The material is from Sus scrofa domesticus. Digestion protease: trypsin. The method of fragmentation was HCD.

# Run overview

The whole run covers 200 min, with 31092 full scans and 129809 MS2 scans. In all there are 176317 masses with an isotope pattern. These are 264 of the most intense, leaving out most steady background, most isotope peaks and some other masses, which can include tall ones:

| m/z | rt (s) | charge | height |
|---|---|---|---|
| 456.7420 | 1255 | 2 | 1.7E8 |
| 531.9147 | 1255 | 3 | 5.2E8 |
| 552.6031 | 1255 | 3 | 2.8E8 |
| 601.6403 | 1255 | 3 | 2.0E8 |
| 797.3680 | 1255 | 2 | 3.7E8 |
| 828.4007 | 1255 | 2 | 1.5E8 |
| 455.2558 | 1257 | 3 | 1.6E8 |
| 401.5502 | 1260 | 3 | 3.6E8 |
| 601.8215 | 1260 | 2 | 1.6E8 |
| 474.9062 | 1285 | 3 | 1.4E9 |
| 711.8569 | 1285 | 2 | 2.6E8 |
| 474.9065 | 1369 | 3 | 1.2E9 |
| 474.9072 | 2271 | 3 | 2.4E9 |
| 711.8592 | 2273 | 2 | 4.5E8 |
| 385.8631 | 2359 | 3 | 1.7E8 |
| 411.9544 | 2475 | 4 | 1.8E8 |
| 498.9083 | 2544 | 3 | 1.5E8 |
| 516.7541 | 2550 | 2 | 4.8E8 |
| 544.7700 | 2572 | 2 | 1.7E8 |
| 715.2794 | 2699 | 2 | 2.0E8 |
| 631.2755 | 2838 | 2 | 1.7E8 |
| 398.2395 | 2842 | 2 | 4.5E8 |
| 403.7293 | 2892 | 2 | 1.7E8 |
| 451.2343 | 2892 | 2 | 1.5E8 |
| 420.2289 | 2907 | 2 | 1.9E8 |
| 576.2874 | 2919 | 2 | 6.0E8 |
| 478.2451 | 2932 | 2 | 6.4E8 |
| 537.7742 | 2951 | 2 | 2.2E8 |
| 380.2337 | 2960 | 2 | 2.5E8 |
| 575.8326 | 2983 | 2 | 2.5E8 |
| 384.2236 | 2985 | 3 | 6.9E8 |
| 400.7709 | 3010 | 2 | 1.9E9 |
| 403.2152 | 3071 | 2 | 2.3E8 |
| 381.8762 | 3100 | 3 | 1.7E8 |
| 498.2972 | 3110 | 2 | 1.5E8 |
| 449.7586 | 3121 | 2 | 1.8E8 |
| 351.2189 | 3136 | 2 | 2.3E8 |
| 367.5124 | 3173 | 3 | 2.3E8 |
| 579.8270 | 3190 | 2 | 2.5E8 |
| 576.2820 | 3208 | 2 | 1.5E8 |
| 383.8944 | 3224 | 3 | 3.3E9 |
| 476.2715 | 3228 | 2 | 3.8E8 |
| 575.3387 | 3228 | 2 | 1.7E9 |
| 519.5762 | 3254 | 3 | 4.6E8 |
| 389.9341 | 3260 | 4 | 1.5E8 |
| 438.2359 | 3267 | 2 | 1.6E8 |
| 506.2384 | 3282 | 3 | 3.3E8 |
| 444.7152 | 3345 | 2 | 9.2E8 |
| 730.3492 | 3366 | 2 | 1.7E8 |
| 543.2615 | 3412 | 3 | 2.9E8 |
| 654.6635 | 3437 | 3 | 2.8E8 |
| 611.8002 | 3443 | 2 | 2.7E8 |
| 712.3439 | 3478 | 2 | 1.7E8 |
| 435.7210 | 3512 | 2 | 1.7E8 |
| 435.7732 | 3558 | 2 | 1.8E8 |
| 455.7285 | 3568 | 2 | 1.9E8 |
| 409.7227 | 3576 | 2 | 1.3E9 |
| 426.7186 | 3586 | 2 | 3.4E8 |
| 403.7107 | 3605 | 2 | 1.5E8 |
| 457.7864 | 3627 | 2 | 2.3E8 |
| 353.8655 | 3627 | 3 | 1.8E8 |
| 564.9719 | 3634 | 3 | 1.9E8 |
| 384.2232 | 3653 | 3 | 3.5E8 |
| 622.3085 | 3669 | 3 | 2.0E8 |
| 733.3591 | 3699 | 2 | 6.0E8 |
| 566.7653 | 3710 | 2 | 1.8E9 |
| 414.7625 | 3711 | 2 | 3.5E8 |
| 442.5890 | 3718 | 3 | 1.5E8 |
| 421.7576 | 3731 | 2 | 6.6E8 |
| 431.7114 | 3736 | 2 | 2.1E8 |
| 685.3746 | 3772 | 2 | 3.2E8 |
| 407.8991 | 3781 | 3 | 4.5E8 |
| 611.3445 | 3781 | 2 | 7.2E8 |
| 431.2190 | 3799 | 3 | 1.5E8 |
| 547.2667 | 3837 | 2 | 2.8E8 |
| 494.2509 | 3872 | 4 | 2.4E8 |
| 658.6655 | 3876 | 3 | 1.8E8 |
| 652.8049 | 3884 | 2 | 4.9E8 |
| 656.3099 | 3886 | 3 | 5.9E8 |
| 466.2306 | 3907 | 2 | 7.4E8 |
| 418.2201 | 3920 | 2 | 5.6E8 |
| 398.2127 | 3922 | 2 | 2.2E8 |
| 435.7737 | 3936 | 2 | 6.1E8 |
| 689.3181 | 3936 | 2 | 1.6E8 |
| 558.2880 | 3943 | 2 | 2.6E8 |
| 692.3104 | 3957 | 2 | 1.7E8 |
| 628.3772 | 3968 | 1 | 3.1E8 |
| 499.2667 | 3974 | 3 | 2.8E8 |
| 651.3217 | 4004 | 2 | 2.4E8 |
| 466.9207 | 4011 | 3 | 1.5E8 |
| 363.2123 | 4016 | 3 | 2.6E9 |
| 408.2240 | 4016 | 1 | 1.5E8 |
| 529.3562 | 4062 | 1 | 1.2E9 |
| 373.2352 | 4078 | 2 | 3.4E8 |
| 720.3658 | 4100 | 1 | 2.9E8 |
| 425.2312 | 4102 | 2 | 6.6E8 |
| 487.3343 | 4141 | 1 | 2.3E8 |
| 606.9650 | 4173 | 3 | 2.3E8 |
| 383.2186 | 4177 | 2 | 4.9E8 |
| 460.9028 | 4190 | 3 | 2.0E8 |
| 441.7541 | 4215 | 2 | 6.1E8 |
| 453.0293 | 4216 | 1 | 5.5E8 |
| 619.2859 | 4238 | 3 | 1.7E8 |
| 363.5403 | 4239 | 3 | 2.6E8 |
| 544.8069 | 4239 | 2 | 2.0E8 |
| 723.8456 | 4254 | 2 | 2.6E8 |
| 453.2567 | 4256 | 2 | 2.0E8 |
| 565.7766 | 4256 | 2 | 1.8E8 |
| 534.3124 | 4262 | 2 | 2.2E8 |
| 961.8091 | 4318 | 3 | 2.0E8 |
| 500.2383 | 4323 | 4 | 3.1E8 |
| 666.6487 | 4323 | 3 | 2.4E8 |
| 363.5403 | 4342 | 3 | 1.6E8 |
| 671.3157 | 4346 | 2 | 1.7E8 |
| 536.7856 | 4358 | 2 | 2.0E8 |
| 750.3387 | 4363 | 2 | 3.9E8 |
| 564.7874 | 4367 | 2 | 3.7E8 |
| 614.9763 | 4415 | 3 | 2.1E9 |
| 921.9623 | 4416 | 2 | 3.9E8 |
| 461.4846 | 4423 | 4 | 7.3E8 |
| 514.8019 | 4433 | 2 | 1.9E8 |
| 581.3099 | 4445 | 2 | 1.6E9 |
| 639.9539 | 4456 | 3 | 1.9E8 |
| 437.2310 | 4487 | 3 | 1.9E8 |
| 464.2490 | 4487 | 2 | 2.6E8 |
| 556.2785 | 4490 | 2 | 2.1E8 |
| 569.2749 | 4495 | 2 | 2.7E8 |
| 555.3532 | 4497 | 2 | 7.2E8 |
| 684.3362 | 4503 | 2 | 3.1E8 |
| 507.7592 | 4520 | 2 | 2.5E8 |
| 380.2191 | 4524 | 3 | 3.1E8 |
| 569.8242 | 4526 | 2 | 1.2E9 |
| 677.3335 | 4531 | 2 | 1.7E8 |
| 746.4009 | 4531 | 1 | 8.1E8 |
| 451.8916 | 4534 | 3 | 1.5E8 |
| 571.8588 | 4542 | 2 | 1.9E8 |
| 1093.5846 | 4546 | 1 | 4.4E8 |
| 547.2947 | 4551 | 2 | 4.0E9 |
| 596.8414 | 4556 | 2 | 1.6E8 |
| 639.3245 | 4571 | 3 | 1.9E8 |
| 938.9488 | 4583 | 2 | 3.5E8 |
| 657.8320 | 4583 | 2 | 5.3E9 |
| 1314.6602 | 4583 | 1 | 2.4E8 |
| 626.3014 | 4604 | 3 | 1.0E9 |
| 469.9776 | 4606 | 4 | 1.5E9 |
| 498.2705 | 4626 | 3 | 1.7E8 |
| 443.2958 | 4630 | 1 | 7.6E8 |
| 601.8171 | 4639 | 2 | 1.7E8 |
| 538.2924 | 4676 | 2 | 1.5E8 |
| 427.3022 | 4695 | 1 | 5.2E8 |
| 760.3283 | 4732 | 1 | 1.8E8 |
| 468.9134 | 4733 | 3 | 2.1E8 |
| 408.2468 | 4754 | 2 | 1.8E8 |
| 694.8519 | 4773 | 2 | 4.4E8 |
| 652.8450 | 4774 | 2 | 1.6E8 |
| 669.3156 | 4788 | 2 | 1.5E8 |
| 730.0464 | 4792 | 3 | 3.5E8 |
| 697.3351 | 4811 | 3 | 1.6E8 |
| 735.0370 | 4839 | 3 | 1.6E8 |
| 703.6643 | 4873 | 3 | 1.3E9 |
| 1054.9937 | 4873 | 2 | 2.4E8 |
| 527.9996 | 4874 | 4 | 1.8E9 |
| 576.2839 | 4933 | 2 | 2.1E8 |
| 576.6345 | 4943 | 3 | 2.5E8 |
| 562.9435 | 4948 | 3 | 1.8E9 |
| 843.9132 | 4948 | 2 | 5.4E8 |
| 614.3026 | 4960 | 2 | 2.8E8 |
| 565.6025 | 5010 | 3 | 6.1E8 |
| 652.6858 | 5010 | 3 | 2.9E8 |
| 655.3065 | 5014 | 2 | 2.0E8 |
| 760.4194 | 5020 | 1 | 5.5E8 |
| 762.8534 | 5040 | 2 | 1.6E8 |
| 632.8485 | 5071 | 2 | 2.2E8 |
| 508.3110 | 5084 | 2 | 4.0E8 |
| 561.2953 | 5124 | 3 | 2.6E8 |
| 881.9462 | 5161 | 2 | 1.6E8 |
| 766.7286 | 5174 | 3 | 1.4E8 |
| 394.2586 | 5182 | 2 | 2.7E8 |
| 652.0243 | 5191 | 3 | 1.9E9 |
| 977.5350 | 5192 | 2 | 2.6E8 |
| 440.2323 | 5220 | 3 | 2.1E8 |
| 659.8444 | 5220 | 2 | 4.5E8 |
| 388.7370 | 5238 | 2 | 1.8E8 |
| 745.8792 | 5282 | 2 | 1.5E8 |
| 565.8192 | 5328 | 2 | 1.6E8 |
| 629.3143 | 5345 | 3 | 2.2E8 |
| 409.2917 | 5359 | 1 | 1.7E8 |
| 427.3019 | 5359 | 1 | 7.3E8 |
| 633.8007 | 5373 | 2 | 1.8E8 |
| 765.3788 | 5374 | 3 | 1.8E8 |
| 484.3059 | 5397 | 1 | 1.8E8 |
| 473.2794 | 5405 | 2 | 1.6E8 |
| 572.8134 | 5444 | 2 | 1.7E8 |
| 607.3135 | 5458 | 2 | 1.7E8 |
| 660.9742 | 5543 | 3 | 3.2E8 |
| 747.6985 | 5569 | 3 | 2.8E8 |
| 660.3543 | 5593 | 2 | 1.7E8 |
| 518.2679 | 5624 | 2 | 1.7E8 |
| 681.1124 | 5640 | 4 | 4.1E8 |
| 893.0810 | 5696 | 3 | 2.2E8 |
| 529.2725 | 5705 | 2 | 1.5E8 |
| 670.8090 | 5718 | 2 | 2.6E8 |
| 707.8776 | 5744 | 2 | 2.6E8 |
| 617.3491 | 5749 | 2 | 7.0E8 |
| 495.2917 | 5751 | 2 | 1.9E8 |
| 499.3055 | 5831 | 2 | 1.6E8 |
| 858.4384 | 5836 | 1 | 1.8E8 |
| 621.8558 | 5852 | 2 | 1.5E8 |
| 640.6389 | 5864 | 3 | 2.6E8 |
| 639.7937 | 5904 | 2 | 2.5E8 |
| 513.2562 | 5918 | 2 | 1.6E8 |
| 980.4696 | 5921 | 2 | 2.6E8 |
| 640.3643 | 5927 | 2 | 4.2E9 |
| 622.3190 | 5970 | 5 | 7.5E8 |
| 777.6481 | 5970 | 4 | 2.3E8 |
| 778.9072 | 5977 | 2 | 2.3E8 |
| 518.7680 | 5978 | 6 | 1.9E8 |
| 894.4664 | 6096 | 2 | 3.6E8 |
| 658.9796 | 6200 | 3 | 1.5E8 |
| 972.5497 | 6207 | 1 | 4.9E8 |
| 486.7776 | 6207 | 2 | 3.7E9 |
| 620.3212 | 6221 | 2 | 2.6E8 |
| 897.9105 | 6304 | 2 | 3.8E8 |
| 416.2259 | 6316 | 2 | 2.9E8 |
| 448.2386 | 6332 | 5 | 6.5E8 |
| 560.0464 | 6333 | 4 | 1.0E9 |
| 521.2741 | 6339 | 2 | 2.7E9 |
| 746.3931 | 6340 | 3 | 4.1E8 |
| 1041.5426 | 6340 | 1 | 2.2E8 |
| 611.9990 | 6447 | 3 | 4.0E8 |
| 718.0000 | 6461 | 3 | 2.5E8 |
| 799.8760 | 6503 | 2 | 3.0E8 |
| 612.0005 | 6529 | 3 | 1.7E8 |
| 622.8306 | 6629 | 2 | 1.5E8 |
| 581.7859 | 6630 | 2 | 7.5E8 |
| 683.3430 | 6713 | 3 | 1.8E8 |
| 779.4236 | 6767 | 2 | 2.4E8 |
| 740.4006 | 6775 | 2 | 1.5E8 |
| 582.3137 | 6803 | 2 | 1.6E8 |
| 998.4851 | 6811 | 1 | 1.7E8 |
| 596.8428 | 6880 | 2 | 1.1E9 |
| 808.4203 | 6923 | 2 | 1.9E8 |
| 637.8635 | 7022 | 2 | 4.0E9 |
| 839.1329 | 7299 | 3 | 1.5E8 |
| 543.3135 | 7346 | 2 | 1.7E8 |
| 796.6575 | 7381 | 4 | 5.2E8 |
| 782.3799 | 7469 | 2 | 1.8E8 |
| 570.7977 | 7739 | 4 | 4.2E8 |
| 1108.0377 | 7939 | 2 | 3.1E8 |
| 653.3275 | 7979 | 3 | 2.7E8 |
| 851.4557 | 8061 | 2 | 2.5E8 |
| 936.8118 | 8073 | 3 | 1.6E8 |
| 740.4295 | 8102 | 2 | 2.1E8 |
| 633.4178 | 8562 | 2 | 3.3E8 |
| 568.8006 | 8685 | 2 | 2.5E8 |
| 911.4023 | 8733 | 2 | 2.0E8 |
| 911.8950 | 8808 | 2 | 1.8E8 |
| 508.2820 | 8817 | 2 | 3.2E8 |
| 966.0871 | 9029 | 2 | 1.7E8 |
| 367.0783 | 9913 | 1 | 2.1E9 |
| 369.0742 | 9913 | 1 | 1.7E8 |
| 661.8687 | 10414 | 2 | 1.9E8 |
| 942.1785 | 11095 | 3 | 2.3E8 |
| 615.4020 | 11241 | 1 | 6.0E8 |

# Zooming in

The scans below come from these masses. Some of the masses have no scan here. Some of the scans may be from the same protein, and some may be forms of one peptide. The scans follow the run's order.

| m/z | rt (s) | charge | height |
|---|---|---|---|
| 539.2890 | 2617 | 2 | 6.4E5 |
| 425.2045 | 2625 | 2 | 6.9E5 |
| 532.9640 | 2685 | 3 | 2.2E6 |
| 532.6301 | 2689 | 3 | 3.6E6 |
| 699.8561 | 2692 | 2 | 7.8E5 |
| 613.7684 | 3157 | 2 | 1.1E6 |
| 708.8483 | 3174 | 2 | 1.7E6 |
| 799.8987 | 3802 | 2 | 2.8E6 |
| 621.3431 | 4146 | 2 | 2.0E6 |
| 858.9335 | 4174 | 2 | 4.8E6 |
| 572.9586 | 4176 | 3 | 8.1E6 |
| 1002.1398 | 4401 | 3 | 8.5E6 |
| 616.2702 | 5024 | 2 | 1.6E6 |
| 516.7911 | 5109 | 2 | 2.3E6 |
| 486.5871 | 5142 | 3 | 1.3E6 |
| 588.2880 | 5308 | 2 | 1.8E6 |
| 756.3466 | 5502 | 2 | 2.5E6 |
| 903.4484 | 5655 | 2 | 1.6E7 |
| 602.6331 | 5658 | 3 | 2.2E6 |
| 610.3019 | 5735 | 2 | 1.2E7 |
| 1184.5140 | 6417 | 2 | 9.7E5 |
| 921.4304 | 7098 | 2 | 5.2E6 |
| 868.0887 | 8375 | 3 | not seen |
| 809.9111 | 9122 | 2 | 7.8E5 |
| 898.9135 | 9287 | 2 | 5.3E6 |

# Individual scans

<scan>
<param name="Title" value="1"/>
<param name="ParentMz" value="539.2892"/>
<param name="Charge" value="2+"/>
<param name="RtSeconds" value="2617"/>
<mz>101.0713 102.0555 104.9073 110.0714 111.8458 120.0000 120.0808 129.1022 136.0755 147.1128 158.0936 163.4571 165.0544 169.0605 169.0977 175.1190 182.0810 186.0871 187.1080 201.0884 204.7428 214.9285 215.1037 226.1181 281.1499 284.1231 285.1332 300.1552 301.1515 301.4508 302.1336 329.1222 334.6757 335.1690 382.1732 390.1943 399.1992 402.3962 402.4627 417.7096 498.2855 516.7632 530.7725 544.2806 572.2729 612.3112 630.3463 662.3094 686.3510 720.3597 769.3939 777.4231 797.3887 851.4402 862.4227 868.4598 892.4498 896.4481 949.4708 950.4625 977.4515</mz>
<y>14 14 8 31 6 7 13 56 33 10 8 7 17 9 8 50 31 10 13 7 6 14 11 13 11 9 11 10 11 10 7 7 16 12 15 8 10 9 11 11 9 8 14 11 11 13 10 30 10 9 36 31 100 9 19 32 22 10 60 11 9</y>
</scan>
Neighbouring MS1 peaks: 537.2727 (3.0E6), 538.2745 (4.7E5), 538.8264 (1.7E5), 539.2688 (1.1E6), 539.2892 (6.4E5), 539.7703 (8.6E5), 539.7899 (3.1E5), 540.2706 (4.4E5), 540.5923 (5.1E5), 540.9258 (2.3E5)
Match: KGDFQEVVR, 0.99
Peaks accounted for:
imm Q 101.0713
imm E 102.0555
imm F 120.0808
y1-NH3 158.0936
b2-NH3 169.0977
y1 175.1190
b3-NH3 284.1231
b3 301.1515
parent-NH3^2+ 530.7725
y6 777.4231
y7 892.4498
y8 949.4708

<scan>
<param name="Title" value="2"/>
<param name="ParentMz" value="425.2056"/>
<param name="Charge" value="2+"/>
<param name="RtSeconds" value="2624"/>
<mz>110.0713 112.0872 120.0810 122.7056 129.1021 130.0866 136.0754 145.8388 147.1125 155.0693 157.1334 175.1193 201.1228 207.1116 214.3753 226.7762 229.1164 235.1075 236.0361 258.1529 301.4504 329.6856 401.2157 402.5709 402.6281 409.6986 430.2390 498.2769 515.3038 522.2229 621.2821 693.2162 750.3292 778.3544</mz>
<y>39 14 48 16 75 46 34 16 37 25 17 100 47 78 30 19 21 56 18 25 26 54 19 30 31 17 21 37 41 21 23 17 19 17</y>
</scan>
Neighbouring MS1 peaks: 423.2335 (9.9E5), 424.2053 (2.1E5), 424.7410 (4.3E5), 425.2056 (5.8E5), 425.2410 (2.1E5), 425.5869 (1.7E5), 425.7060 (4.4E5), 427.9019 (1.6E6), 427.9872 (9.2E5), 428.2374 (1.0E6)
Match: VEVDMEK, 0.85
Peaks accounted for:
y1-H2O 129.1021
y1-NH3 130.0866
y1 147.1125
a2 201.1228
b2 229.1164
y4 522.2229
y5 621.2821
y6 750.3292

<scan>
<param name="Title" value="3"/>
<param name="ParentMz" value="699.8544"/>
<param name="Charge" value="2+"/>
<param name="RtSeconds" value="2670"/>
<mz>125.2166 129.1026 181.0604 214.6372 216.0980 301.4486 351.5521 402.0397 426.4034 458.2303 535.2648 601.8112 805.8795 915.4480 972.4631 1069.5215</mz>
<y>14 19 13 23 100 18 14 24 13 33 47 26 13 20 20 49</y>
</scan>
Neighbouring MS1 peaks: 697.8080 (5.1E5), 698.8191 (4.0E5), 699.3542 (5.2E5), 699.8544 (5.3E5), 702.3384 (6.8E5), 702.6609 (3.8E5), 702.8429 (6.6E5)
Match: SQLPGPGEQQSAAK selected as M+1, 0.90
Peaks accounted for:
y1-H2O 129.1026
b2 216.0980
y9^2+ 458.2303
y11^2+ 535.2648
y9 915.4480
y10 972.4631
y11 1069.5215

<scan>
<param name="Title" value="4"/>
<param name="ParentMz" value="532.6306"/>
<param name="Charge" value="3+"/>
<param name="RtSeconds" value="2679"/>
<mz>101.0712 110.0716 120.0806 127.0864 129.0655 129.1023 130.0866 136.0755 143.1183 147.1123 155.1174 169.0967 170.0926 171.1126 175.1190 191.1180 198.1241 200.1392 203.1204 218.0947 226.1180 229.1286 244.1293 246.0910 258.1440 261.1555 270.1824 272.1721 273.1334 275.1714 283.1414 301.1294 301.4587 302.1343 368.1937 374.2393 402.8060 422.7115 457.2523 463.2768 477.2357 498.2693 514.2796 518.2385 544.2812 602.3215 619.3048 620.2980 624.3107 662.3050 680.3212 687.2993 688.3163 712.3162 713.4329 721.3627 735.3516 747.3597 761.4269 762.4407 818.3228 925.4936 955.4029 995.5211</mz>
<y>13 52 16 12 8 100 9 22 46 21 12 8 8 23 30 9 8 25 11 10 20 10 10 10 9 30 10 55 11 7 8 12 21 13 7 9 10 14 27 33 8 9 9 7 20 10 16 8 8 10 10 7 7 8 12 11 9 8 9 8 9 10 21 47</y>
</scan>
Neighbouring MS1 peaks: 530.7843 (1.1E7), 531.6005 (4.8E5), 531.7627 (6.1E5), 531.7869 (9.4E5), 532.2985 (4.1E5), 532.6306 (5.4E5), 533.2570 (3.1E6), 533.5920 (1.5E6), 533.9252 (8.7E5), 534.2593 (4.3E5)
Match: GLVMAKPGSIQTHQK selected as M+1, 0.80
Peaks accounted for:
imm Q 101.0712
imm H 110.0716
y1-H2O 129.1023
y1-NH3 130.0866
a2 143.1183
y1 147.1123
b2 171.1126
y2-NH3 258.1440
b3 270.1824
y2 275.1714
y9^2+ 498.2693
y5-NH3 624.3107
y9 995.5211

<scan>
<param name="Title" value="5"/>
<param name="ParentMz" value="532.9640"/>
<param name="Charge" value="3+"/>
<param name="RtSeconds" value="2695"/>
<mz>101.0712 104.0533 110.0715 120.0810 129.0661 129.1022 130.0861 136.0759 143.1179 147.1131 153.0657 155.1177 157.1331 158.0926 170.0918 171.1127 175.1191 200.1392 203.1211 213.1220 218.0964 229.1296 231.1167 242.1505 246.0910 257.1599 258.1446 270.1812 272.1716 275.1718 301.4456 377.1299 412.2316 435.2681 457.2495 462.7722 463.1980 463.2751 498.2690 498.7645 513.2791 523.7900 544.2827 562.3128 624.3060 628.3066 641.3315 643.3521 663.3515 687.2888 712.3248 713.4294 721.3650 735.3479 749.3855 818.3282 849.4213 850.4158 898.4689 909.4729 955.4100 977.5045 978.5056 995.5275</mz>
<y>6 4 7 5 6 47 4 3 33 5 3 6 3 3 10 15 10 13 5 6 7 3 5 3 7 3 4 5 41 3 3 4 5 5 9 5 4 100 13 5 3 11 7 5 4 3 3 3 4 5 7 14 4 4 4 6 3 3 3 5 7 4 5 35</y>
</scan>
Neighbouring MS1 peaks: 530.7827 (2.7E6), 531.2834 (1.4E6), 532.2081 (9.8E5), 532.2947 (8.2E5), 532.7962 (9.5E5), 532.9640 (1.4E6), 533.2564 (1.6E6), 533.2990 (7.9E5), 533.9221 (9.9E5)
Match: GLVMAKPGSIQTHQK selected as M+2, 0.99
Peaks accounted for:
imm Q 101.0712
imm M 104.0533
imm H 110.0715
y1-H2O 129.1022
y1-NH3 130.0861
a2 143.1179
y1 147.1131
b2 171.1127
y2-H2O 257.1599
y2-NH3 258.1446
b3 270.1812
y2 275.1718
y3 412.2316
y9^2+ 498.2690
y4 513.2791
y10^2+ 562.3128
y5-NH3 624.3060
y5 641.3315
y12^2+ 663.3515
y8 898.4689
y9-H2O 977.5045
y9-NH3 978.5056
y9 995.5275

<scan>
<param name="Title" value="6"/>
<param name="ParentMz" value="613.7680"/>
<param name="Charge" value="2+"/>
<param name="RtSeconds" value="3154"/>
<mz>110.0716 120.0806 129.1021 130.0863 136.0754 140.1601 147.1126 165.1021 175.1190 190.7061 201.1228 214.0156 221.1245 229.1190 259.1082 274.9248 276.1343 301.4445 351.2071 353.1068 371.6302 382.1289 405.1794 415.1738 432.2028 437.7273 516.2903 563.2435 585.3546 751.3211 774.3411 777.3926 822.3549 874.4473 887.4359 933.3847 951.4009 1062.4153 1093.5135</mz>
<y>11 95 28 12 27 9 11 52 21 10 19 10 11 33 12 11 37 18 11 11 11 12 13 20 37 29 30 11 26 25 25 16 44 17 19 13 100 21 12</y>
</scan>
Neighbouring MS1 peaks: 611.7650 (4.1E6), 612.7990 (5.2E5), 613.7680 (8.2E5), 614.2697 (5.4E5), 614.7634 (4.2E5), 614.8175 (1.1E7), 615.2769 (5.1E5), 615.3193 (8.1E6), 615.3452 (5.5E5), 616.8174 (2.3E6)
Match: FQEASTMPC[+57.0215]R, 0.99
Peaks accounted for:
imm F 120.0806
y1 175.1190
b2-NH3 259.1082
b2 276.1343
b3 405.1794
y3-NH3 415.1738
y3 432.2028
b5 563.2435
y6 751.3211
y7 822.3549
y8-H2O 933.3847
y8 951.4009

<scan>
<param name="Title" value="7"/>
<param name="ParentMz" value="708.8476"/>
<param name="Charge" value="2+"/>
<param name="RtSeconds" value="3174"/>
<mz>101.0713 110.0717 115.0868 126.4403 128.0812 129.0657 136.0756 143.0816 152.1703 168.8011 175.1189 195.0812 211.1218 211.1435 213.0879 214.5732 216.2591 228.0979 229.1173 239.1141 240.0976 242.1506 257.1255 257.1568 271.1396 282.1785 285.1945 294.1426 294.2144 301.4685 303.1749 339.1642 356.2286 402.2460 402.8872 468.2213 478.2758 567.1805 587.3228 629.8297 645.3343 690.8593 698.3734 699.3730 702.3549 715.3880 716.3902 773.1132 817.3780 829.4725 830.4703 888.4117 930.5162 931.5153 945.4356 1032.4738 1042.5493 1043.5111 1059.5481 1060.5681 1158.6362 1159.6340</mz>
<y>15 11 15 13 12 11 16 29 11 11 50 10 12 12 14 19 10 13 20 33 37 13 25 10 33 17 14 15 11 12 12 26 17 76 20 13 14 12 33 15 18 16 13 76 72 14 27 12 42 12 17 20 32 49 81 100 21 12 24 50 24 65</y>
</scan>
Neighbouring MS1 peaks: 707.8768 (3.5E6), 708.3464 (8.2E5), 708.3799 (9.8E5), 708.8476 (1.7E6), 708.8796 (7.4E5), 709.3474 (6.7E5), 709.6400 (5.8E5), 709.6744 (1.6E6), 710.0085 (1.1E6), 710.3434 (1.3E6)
Match: AAAGLSGADGGADGAVR selected as M+1, 0.99
Peaks accounted for:
a2 115.0868
b2 143.0816
y1 175.1189
internal AGL 242.1506
y2-NH3 257.1568
b4 271.1396
y4 402.2460
y7 645.3343
y8 702.3549
y9 817.3780
y10 888.4117
y11 945.4356
y12 1032.4738

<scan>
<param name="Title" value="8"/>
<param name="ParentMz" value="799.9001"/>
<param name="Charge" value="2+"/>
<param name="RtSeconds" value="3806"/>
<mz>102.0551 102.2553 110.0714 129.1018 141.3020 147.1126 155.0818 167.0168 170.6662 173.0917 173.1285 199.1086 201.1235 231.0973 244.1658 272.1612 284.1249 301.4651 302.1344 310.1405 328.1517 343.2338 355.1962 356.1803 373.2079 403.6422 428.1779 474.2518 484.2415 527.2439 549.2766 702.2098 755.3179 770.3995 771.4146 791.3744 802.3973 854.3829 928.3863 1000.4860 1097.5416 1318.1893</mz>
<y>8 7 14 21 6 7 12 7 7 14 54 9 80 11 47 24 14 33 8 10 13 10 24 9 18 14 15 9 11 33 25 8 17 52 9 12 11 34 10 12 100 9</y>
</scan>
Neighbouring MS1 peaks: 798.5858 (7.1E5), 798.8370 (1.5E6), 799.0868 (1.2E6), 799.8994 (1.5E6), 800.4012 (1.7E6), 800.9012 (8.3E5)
Match: SLATEPTEPNSEVPK, 0.99
Peaks accounted for:
imm E 102.0551
y1-H2O 129.1018
y1 147.1126
internal AT-H2O 155.0818
internal AT 173.0917
a2 173.1285
internal PT 199.1086
b2 201.1235
internal TE 231.0973
y2 244.1658
b3 272.1612
internal ATE-H2O 284.1249
internal ATE 302.1344
internal TEP-H2O 310.1405
internal TEP 328.1517
y3 343.2338
b4-H2O 355.1962
b4 373.2079
internal EPNS 428.1779
b5-H2O 484.2415
internal PNSEV 527.2439
y10^2+ 549.2766
y7 770.3995
y9 1000.4860
y10 1097.5416

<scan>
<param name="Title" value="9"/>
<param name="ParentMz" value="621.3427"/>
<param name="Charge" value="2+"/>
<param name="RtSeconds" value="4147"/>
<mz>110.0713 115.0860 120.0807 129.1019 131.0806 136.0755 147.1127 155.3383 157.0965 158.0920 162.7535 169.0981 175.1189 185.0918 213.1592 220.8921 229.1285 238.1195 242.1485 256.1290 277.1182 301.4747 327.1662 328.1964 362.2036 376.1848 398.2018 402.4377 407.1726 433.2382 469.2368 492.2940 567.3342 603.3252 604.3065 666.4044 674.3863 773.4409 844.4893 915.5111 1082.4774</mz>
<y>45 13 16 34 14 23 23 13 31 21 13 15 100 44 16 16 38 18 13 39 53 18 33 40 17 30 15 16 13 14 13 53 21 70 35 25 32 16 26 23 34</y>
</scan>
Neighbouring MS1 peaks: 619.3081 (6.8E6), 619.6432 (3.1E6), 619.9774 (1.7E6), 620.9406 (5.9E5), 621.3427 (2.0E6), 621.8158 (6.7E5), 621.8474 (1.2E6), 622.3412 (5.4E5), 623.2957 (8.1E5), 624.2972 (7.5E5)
Match: SPAAAAVAVAAAGSK, 0.99
Peaks accounted for:
y1-H2O 129.1019
y1 147.1127
a2 157.0965
b2 185.0918
b3-H2O 238.1195
internal AAV 242.1485
b3 256.1290
b4 327.1662
y4 362.2036
b5 398.2018
y5 433.2382
b6 469.2368
y8 674.3863
y9 773.4409
y10 844.4893
y11 915.5111

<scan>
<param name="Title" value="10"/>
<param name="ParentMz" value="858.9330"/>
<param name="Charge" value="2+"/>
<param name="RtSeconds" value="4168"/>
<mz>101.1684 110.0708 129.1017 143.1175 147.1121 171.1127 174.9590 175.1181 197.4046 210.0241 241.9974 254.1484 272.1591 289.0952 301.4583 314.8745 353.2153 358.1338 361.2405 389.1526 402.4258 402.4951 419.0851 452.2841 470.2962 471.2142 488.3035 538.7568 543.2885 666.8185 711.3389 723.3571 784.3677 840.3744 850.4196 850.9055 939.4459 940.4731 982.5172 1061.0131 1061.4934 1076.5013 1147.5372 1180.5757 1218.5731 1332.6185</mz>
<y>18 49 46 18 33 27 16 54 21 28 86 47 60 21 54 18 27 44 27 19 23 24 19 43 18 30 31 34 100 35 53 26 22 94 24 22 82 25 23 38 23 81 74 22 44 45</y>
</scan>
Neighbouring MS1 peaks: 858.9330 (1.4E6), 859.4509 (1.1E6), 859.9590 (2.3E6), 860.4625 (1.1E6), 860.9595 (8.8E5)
Match: GITINAAHVEYSTANR, 0.99
Peaks accounted for:
imm H 110.0708
a2 143.1175
b2 171.1127
y1 175.1181
b3-H2O 254.1484
b3 272.1591
y9^2+ 538.7568
y12^2+ 666.8185
y6 711.3389
y13^2+ 723.3571
y7 840.3744
parent-NH3^2+ 850.4196
y8 939.4459
y9 1076.5013
y10 1147.5372
y11 1218.5731
y12 1332.6185

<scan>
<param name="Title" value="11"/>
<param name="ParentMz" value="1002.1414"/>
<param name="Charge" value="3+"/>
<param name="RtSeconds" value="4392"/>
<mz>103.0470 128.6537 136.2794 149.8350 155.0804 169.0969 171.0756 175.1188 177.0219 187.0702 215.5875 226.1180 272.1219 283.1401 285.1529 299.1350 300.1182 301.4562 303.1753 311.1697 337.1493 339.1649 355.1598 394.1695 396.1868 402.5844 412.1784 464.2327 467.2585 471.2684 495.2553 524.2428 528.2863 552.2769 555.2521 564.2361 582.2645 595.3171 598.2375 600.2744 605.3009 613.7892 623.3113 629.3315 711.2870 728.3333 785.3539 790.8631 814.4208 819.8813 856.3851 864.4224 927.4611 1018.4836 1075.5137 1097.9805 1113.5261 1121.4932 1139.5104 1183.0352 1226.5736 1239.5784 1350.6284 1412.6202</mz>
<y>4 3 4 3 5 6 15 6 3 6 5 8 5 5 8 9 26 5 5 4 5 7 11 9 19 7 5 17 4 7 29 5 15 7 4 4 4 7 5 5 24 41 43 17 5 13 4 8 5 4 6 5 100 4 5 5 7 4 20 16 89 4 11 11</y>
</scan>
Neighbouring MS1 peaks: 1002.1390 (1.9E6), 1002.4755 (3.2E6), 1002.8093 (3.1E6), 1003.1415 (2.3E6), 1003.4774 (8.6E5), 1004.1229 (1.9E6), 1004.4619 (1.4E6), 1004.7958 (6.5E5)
Match: unknown

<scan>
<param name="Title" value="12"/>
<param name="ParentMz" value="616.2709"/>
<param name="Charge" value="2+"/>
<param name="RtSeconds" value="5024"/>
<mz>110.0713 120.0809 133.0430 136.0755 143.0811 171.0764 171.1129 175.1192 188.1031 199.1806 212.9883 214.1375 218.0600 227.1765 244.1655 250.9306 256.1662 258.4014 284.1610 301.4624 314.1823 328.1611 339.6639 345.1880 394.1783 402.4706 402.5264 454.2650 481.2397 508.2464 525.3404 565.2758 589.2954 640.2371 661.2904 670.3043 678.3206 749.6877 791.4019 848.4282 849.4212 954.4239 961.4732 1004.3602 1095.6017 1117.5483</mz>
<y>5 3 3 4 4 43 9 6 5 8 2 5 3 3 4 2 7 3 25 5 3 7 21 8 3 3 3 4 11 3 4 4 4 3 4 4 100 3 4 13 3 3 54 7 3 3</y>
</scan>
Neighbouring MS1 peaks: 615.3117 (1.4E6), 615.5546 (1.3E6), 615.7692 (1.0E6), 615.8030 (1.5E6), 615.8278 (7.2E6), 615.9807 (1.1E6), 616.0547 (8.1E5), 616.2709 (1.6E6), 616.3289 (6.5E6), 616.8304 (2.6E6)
Match: no confident match

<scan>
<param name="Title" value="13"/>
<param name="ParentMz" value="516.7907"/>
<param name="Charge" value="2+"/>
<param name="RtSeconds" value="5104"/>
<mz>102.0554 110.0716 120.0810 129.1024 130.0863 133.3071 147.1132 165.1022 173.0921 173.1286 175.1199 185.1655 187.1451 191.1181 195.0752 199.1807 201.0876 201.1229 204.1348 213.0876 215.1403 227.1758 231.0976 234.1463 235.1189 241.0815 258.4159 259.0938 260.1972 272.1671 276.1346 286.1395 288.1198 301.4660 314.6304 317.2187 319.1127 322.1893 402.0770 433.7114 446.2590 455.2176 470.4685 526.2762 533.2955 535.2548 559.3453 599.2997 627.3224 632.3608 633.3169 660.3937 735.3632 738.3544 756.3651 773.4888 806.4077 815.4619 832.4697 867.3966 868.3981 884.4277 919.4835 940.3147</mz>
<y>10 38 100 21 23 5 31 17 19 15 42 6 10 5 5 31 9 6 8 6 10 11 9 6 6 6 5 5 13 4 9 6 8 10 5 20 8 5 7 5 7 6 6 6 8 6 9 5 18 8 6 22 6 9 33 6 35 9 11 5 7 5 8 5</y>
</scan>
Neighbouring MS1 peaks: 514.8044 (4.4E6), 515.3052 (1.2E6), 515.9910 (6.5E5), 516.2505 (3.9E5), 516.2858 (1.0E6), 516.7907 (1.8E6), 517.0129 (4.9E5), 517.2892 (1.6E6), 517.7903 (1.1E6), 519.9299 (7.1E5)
Match: IIASLC[+57.0215]DLK, 0.98
Peaks accounted for:
y1-H2O 129.1024
y1-NH3 130.0863
y1 147.1132
a2 199.1807
b2 227.1758
y2 260.1972
y4 535.2548
y7 806.4077
y8 919.4835

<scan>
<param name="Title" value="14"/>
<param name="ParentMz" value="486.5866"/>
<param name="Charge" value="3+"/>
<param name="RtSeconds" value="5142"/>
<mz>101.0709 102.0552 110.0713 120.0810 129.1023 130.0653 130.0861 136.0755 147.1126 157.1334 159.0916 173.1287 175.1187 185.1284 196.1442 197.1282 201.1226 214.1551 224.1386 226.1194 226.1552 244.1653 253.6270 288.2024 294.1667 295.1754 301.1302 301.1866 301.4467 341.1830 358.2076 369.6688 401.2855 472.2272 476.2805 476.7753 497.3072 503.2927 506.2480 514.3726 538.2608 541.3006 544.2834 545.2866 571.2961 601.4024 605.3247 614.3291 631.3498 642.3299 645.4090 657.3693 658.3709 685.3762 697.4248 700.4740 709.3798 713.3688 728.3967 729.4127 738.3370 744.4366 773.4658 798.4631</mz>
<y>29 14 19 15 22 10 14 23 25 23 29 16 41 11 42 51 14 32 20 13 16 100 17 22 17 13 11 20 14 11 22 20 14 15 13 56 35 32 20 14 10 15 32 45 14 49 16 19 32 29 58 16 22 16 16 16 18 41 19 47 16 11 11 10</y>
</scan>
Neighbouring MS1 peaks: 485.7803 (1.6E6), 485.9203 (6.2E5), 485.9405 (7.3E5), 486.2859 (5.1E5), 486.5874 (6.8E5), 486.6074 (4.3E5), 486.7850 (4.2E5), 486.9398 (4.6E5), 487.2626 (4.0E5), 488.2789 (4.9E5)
Match: HSEALEALETSIR selected as M+2, 0.70
Peaks accounted for:
imm E 102.0552
imm H 110.0713
y1 175.1187
y2 288.2024
y3-NH3 358.2076
y4 476.2805
b5 538.2608
y5 605.3247
b7 738.3370

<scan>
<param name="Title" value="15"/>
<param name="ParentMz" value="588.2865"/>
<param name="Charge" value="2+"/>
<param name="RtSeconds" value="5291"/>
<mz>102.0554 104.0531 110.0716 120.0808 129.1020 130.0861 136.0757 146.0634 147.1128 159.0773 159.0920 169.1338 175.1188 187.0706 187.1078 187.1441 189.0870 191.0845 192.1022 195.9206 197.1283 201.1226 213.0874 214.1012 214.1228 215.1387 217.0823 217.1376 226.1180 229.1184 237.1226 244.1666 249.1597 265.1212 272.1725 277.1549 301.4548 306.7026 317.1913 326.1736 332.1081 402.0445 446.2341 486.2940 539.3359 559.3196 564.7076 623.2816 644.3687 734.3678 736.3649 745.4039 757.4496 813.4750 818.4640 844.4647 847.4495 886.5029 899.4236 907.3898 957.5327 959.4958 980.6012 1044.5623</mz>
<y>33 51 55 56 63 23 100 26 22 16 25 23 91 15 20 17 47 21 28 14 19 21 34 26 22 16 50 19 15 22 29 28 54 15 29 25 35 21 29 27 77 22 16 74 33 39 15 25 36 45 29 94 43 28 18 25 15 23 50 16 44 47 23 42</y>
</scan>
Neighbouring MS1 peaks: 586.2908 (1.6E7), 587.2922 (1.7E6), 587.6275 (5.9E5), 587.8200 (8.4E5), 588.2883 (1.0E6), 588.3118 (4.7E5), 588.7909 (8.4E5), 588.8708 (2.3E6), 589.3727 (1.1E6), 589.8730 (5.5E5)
Match: SEDVWLEAAR, 0.99
Peaks accounted for:
imm E 102.0554
imm W 159.0920
y1 175.1188
a2 189.0870
b2 217.0823
y3 317.1913
b3 332.1081
y4 446.2341
y5 559.3196
y6 745.4039
y7 844.4647
y8 959.4958

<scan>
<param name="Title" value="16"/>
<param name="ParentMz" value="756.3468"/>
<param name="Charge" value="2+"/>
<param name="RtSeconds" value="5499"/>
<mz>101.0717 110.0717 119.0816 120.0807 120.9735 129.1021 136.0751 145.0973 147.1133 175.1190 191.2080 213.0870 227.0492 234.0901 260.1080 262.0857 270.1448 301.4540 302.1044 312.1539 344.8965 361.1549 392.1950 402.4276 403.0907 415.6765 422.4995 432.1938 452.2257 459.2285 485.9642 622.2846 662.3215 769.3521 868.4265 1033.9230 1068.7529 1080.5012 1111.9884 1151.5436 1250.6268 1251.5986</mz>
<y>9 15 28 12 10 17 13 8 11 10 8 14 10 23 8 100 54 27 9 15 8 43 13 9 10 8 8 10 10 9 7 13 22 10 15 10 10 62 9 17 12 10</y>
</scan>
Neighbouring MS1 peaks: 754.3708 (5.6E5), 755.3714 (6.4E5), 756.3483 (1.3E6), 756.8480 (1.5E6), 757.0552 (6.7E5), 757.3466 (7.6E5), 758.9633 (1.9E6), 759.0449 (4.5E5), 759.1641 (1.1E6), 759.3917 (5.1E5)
Match: TC[+57.0215]VAPDVFTENMK, 0.99
Peaks accounted for:
imm F 120.0807
y1-H2O 129.1021
y1 147.1133
internal PD 213.0870
a2 234.0901
internal C[+57.0215]V 260.1080
b2 262.0857
internal PDV 312.1539
b3 361.1549
y3 392.1950
b4 432.1938
internal PDVF 459.2285
y5 622.2846
y6 769.3521
y7 868.4265
y9 1080.5012
y10 1151.5436
y11 1250.6268

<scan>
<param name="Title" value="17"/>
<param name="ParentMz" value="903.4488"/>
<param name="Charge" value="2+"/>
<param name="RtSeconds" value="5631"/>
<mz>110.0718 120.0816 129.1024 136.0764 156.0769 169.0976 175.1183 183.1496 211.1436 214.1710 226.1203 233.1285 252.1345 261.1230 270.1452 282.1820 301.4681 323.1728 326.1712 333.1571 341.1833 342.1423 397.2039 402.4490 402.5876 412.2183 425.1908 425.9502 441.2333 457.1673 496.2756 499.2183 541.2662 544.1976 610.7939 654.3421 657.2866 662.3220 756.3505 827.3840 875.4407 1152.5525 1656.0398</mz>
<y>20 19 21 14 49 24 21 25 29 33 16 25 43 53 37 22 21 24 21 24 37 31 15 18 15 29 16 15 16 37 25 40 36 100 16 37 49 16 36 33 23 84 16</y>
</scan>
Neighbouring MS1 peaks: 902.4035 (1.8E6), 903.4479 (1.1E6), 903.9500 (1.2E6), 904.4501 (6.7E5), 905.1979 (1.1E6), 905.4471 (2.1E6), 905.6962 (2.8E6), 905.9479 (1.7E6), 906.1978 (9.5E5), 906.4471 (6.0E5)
Match: LPATAAEPEVAVISN[+0.9840]GEH, 0.98
Peaks accounted for:
imm H 110.0718
y1 156.0769
internal PA 169.0976
a2 183.1496
b2 211.1436
internal PAT-H2O 252.1345
internal PAT 270.1452
b3 282.1820
internal PEV 326.1712
internal PATA 341.1833
y3 342.1423
internal PATAA 412.2183
y4 457.1673
internal PEVAV 496.2756
y5 544.1976
b7 654.3421
y6 657.2866
y7 756.3505
y8 827.3840
y11 1152.5525

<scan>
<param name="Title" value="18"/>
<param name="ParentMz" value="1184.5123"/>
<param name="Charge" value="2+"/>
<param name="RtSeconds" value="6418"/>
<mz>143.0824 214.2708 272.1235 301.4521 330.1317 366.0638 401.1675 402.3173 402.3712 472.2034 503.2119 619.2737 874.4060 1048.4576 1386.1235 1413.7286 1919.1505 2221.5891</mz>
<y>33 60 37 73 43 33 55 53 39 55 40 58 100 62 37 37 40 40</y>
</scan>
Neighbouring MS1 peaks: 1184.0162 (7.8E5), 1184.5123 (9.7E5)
Match: not identified

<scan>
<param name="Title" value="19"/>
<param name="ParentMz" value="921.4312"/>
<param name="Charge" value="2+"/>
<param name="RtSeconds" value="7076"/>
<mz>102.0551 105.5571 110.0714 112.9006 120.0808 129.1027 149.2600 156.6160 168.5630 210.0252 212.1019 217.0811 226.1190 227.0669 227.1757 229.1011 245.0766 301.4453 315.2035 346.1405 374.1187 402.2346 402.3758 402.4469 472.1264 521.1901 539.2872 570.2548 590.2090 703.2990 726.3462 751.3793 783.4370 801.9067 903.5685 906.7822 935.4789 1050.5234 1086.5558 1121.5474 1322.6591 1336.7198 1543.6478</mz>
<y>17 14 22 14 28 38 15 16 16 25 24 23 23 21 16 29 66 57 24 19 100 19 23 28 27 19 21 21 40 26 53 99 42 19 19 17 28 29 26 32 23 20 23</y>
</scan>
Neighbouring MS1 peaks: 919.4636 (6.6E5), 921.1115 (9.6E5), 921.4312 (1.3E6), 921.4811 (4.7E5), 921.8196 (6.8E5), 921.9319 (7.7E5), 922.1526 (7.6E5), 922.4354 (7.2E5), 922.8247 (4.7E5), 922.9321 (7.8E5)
Match: [+42.0106]-SDEFSLADALPDHSPAK, 0.99
Peaks accounted for:
a1 102.0551
imm H 110.0714
imm F 120.0808
y1-H2O 129.1027
a2 217.0811
b2-H2O 227.0669
b2 245.0766
y3 315.2035
b3 374.1187
y4 402.2346
b4 521.1901
y5 539.2872
b5-H2O 590.2090
b6-H2O 703.2990
y7 751.3793
y9 935.4789
y10 1050.5234
y11 1121.5474

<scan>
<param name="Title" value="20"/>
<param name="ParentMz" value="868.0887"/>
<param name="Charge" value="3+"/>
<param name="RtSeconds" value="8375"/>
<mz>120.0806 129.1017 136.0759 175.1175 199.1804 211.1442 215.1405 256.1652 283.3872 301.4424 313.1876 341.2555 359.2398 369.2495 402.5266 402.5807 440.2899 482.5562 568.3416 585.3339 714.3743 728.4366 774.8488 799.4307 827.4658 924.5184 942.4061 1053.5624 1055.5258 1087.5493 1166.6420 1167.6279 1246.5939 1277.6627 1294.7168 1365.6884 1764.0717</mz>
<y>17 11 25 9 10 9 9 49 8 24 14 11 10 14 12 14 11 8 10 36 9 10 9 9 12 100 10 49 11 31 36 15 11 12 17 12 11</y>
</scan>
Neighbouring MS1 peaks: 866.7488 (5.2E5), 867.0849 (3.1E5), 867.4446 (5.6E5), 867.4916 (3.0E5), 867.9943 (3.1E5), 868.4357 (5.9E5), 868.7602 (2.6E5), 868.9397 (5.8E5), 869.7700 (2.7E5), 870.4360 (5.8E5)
Match: not identified

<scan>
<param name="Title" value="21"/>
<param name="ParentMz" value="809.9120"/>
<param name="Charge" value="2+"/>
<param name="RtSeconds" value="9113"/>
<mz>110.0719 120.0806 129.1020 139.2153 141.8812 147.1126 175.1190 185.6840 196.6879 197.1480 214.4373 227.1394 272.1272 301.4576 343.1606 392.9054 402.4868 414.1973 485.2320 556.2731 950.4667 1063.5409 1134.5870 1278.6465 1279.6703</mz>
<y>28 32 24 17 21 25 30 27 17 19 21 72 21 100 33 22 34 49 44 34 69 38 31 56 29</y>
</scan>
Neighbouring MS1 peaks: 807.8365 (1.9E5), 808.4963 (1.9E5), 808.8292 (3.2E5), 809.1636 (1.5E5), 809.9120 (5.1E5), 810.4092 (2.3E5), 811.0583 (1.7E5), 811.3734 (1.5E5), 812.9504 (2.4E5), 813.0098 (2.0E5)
Match: [+42.0106]-ATGAAAALGFLNQESR, 0.90
Peaks accounted for:
imm F 120.0806
y1 175.1190
b3 272.1272
b4 343.1606
b5 414.1973
b6 485.2320
b7 556.2731
y8 950.4667
y9 1063.5409
y10 1134.5870

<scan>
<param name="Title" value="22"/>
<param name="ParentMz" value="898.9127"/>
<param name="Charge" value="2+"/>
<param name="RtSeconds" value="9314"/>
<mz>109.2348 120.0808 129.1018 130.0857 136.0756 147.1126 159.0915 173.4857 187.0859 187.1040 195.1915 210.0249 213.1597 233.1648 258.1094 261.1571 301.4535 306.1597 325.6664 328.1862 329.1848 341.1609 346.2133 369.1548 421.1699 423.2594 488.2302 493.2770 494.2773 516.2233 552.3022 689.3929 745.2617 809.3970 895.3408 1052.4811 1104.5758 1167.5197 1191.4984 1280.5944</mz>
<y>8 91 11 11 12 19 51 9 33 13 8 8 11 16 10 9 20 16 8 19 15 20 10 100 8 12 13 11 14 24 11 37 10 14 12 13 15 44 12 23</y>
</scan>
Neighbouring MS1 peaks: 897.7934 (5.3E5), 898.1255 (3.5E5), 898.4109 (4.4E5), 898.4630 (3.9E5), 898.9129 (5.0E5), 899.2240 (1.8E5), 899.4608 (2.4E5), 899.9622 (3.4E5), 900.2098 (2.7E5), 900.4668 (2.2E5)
Match: not identified

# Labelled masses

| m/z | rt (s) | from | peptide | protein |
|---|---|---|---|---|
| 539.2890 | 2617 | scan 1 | KGDFQEVVR | TBL2 |
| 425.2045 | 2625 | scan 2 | VEVDMEK | NSF |
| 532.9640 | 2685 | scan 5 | GLVMAKPGSIQTHQK selected as M+2 | Elongation factor Tu (A0A4X1UAP2) |
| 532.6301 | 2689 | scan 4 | GLVMAKPGSIQTHQK selected as M+1 (uncertain) | Elongation factor Tu (A0A4X1UAP2), if the peptide is right |
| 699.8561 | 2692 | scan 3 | SQLPGPGEQQSAAK selected as M+1 | RUFY1 |
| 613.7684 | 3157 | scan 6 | FQEASTMPC[+57.0215]R | TBL2 |
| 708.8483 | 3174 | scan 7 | AAAGLSGADGGADGAVR selected as M+1 | RUFY1 |
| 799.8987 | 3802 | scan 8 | SLATEPTEPNSEVPK | FERM, ARHGEF and pleckstrin domain-containing protein 1 (A0A480PZB7) |
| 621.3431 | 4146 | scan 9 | SPAAAAVAVAAAGSK | FERM, ARHGEF and pleckstrin domain-containing protein 1 (A0A480PZB7) |
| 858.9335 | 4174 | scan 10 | GITINAAHVEYSTANR | Elongation factor Tu (A0A4X1UAP2) |
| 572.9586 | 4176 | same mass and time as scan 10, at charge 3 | GITINAAHVEYSTANR | Elongation factor Tu (A0A4X1UAP2) |
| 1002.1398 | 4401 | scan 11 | no label | - |
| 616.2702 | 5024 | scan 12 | no label | - |
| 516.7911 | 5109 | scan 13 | IIASLC[+57.0215]DLK | HMGCS1 |
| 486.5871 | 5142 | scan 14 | HSEALEALETSIR selected as M+2 (uncertain) | FERM, ARHGEF and pleckstrin domain-containing protein 1 (A0A480PZB7), if the peptide is right |
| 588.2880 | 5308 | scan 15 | SEDVWLEAAR | PRPF6 |
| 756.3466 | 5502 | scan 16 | TC[+57.0215]VAPDVFTENMK | HMGCS1 |
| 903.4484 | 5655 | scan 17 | LPATAAEPEVAVISN[+0.9840]GEH | HMGCS1 |
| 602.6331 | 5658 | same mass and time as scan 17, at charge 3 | LPATAAEPEVAVISN[+0.9840]GEH | HMGCS1 |
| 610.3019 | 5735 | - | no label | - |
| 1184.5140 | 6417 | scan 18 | no label | - |
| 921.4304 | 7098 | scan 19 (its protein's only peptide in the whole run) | [+42.0106]-SDEFSLADALPDHSPAK | MAPK1IP1L (rests on one peptide) |
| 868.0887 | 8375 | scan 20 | no label | - |
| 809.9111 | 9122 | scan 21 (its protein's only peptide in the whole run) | [+42.0106]-ATGAAAALGFLNQESR | NPM3 (rests on one peptide) |
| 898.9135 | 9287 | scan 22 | no label | - |

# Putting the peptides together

- Scans 1 and 6: 2 peptides of BAF chromatin remodeling complex subunit BCL7B (TBL2, A0A8D1EMZ8). These scans cover residues 282-290 and 345-354 of its 465 residues.
- Scans 3 and 7: 2 peptides of RUN and FYVE domain-containing protein 1 (RUFY1, A0A8D0PS39). These scans cover residues 35-48 and 81-97 of its 704 residues.
- Scans 5 and 10: 2 peptides of Elongation factor Tu (A0A4X1UAP2). These scans cover residues 228-243 and 460-474 of its 575 residues. Scan 4 may belong here too.
- Scans 8 and 9: 2 peptides of FERM, ARHGEF and pleckstrin domain-containing protein 1 (A0A480PZB7). These scans cover residues 373-387 and 430-444 of its 1047 residues. Scan 14 may belong here too.
- Scans 13, 16 and 17: 3 peptides of Hydroxymethylglutaryl-CoA synthase (HMGCS1, A0A8D0V1C7). These scans cover residues 457-465, 472-484 and 559-576 of its 576 residues.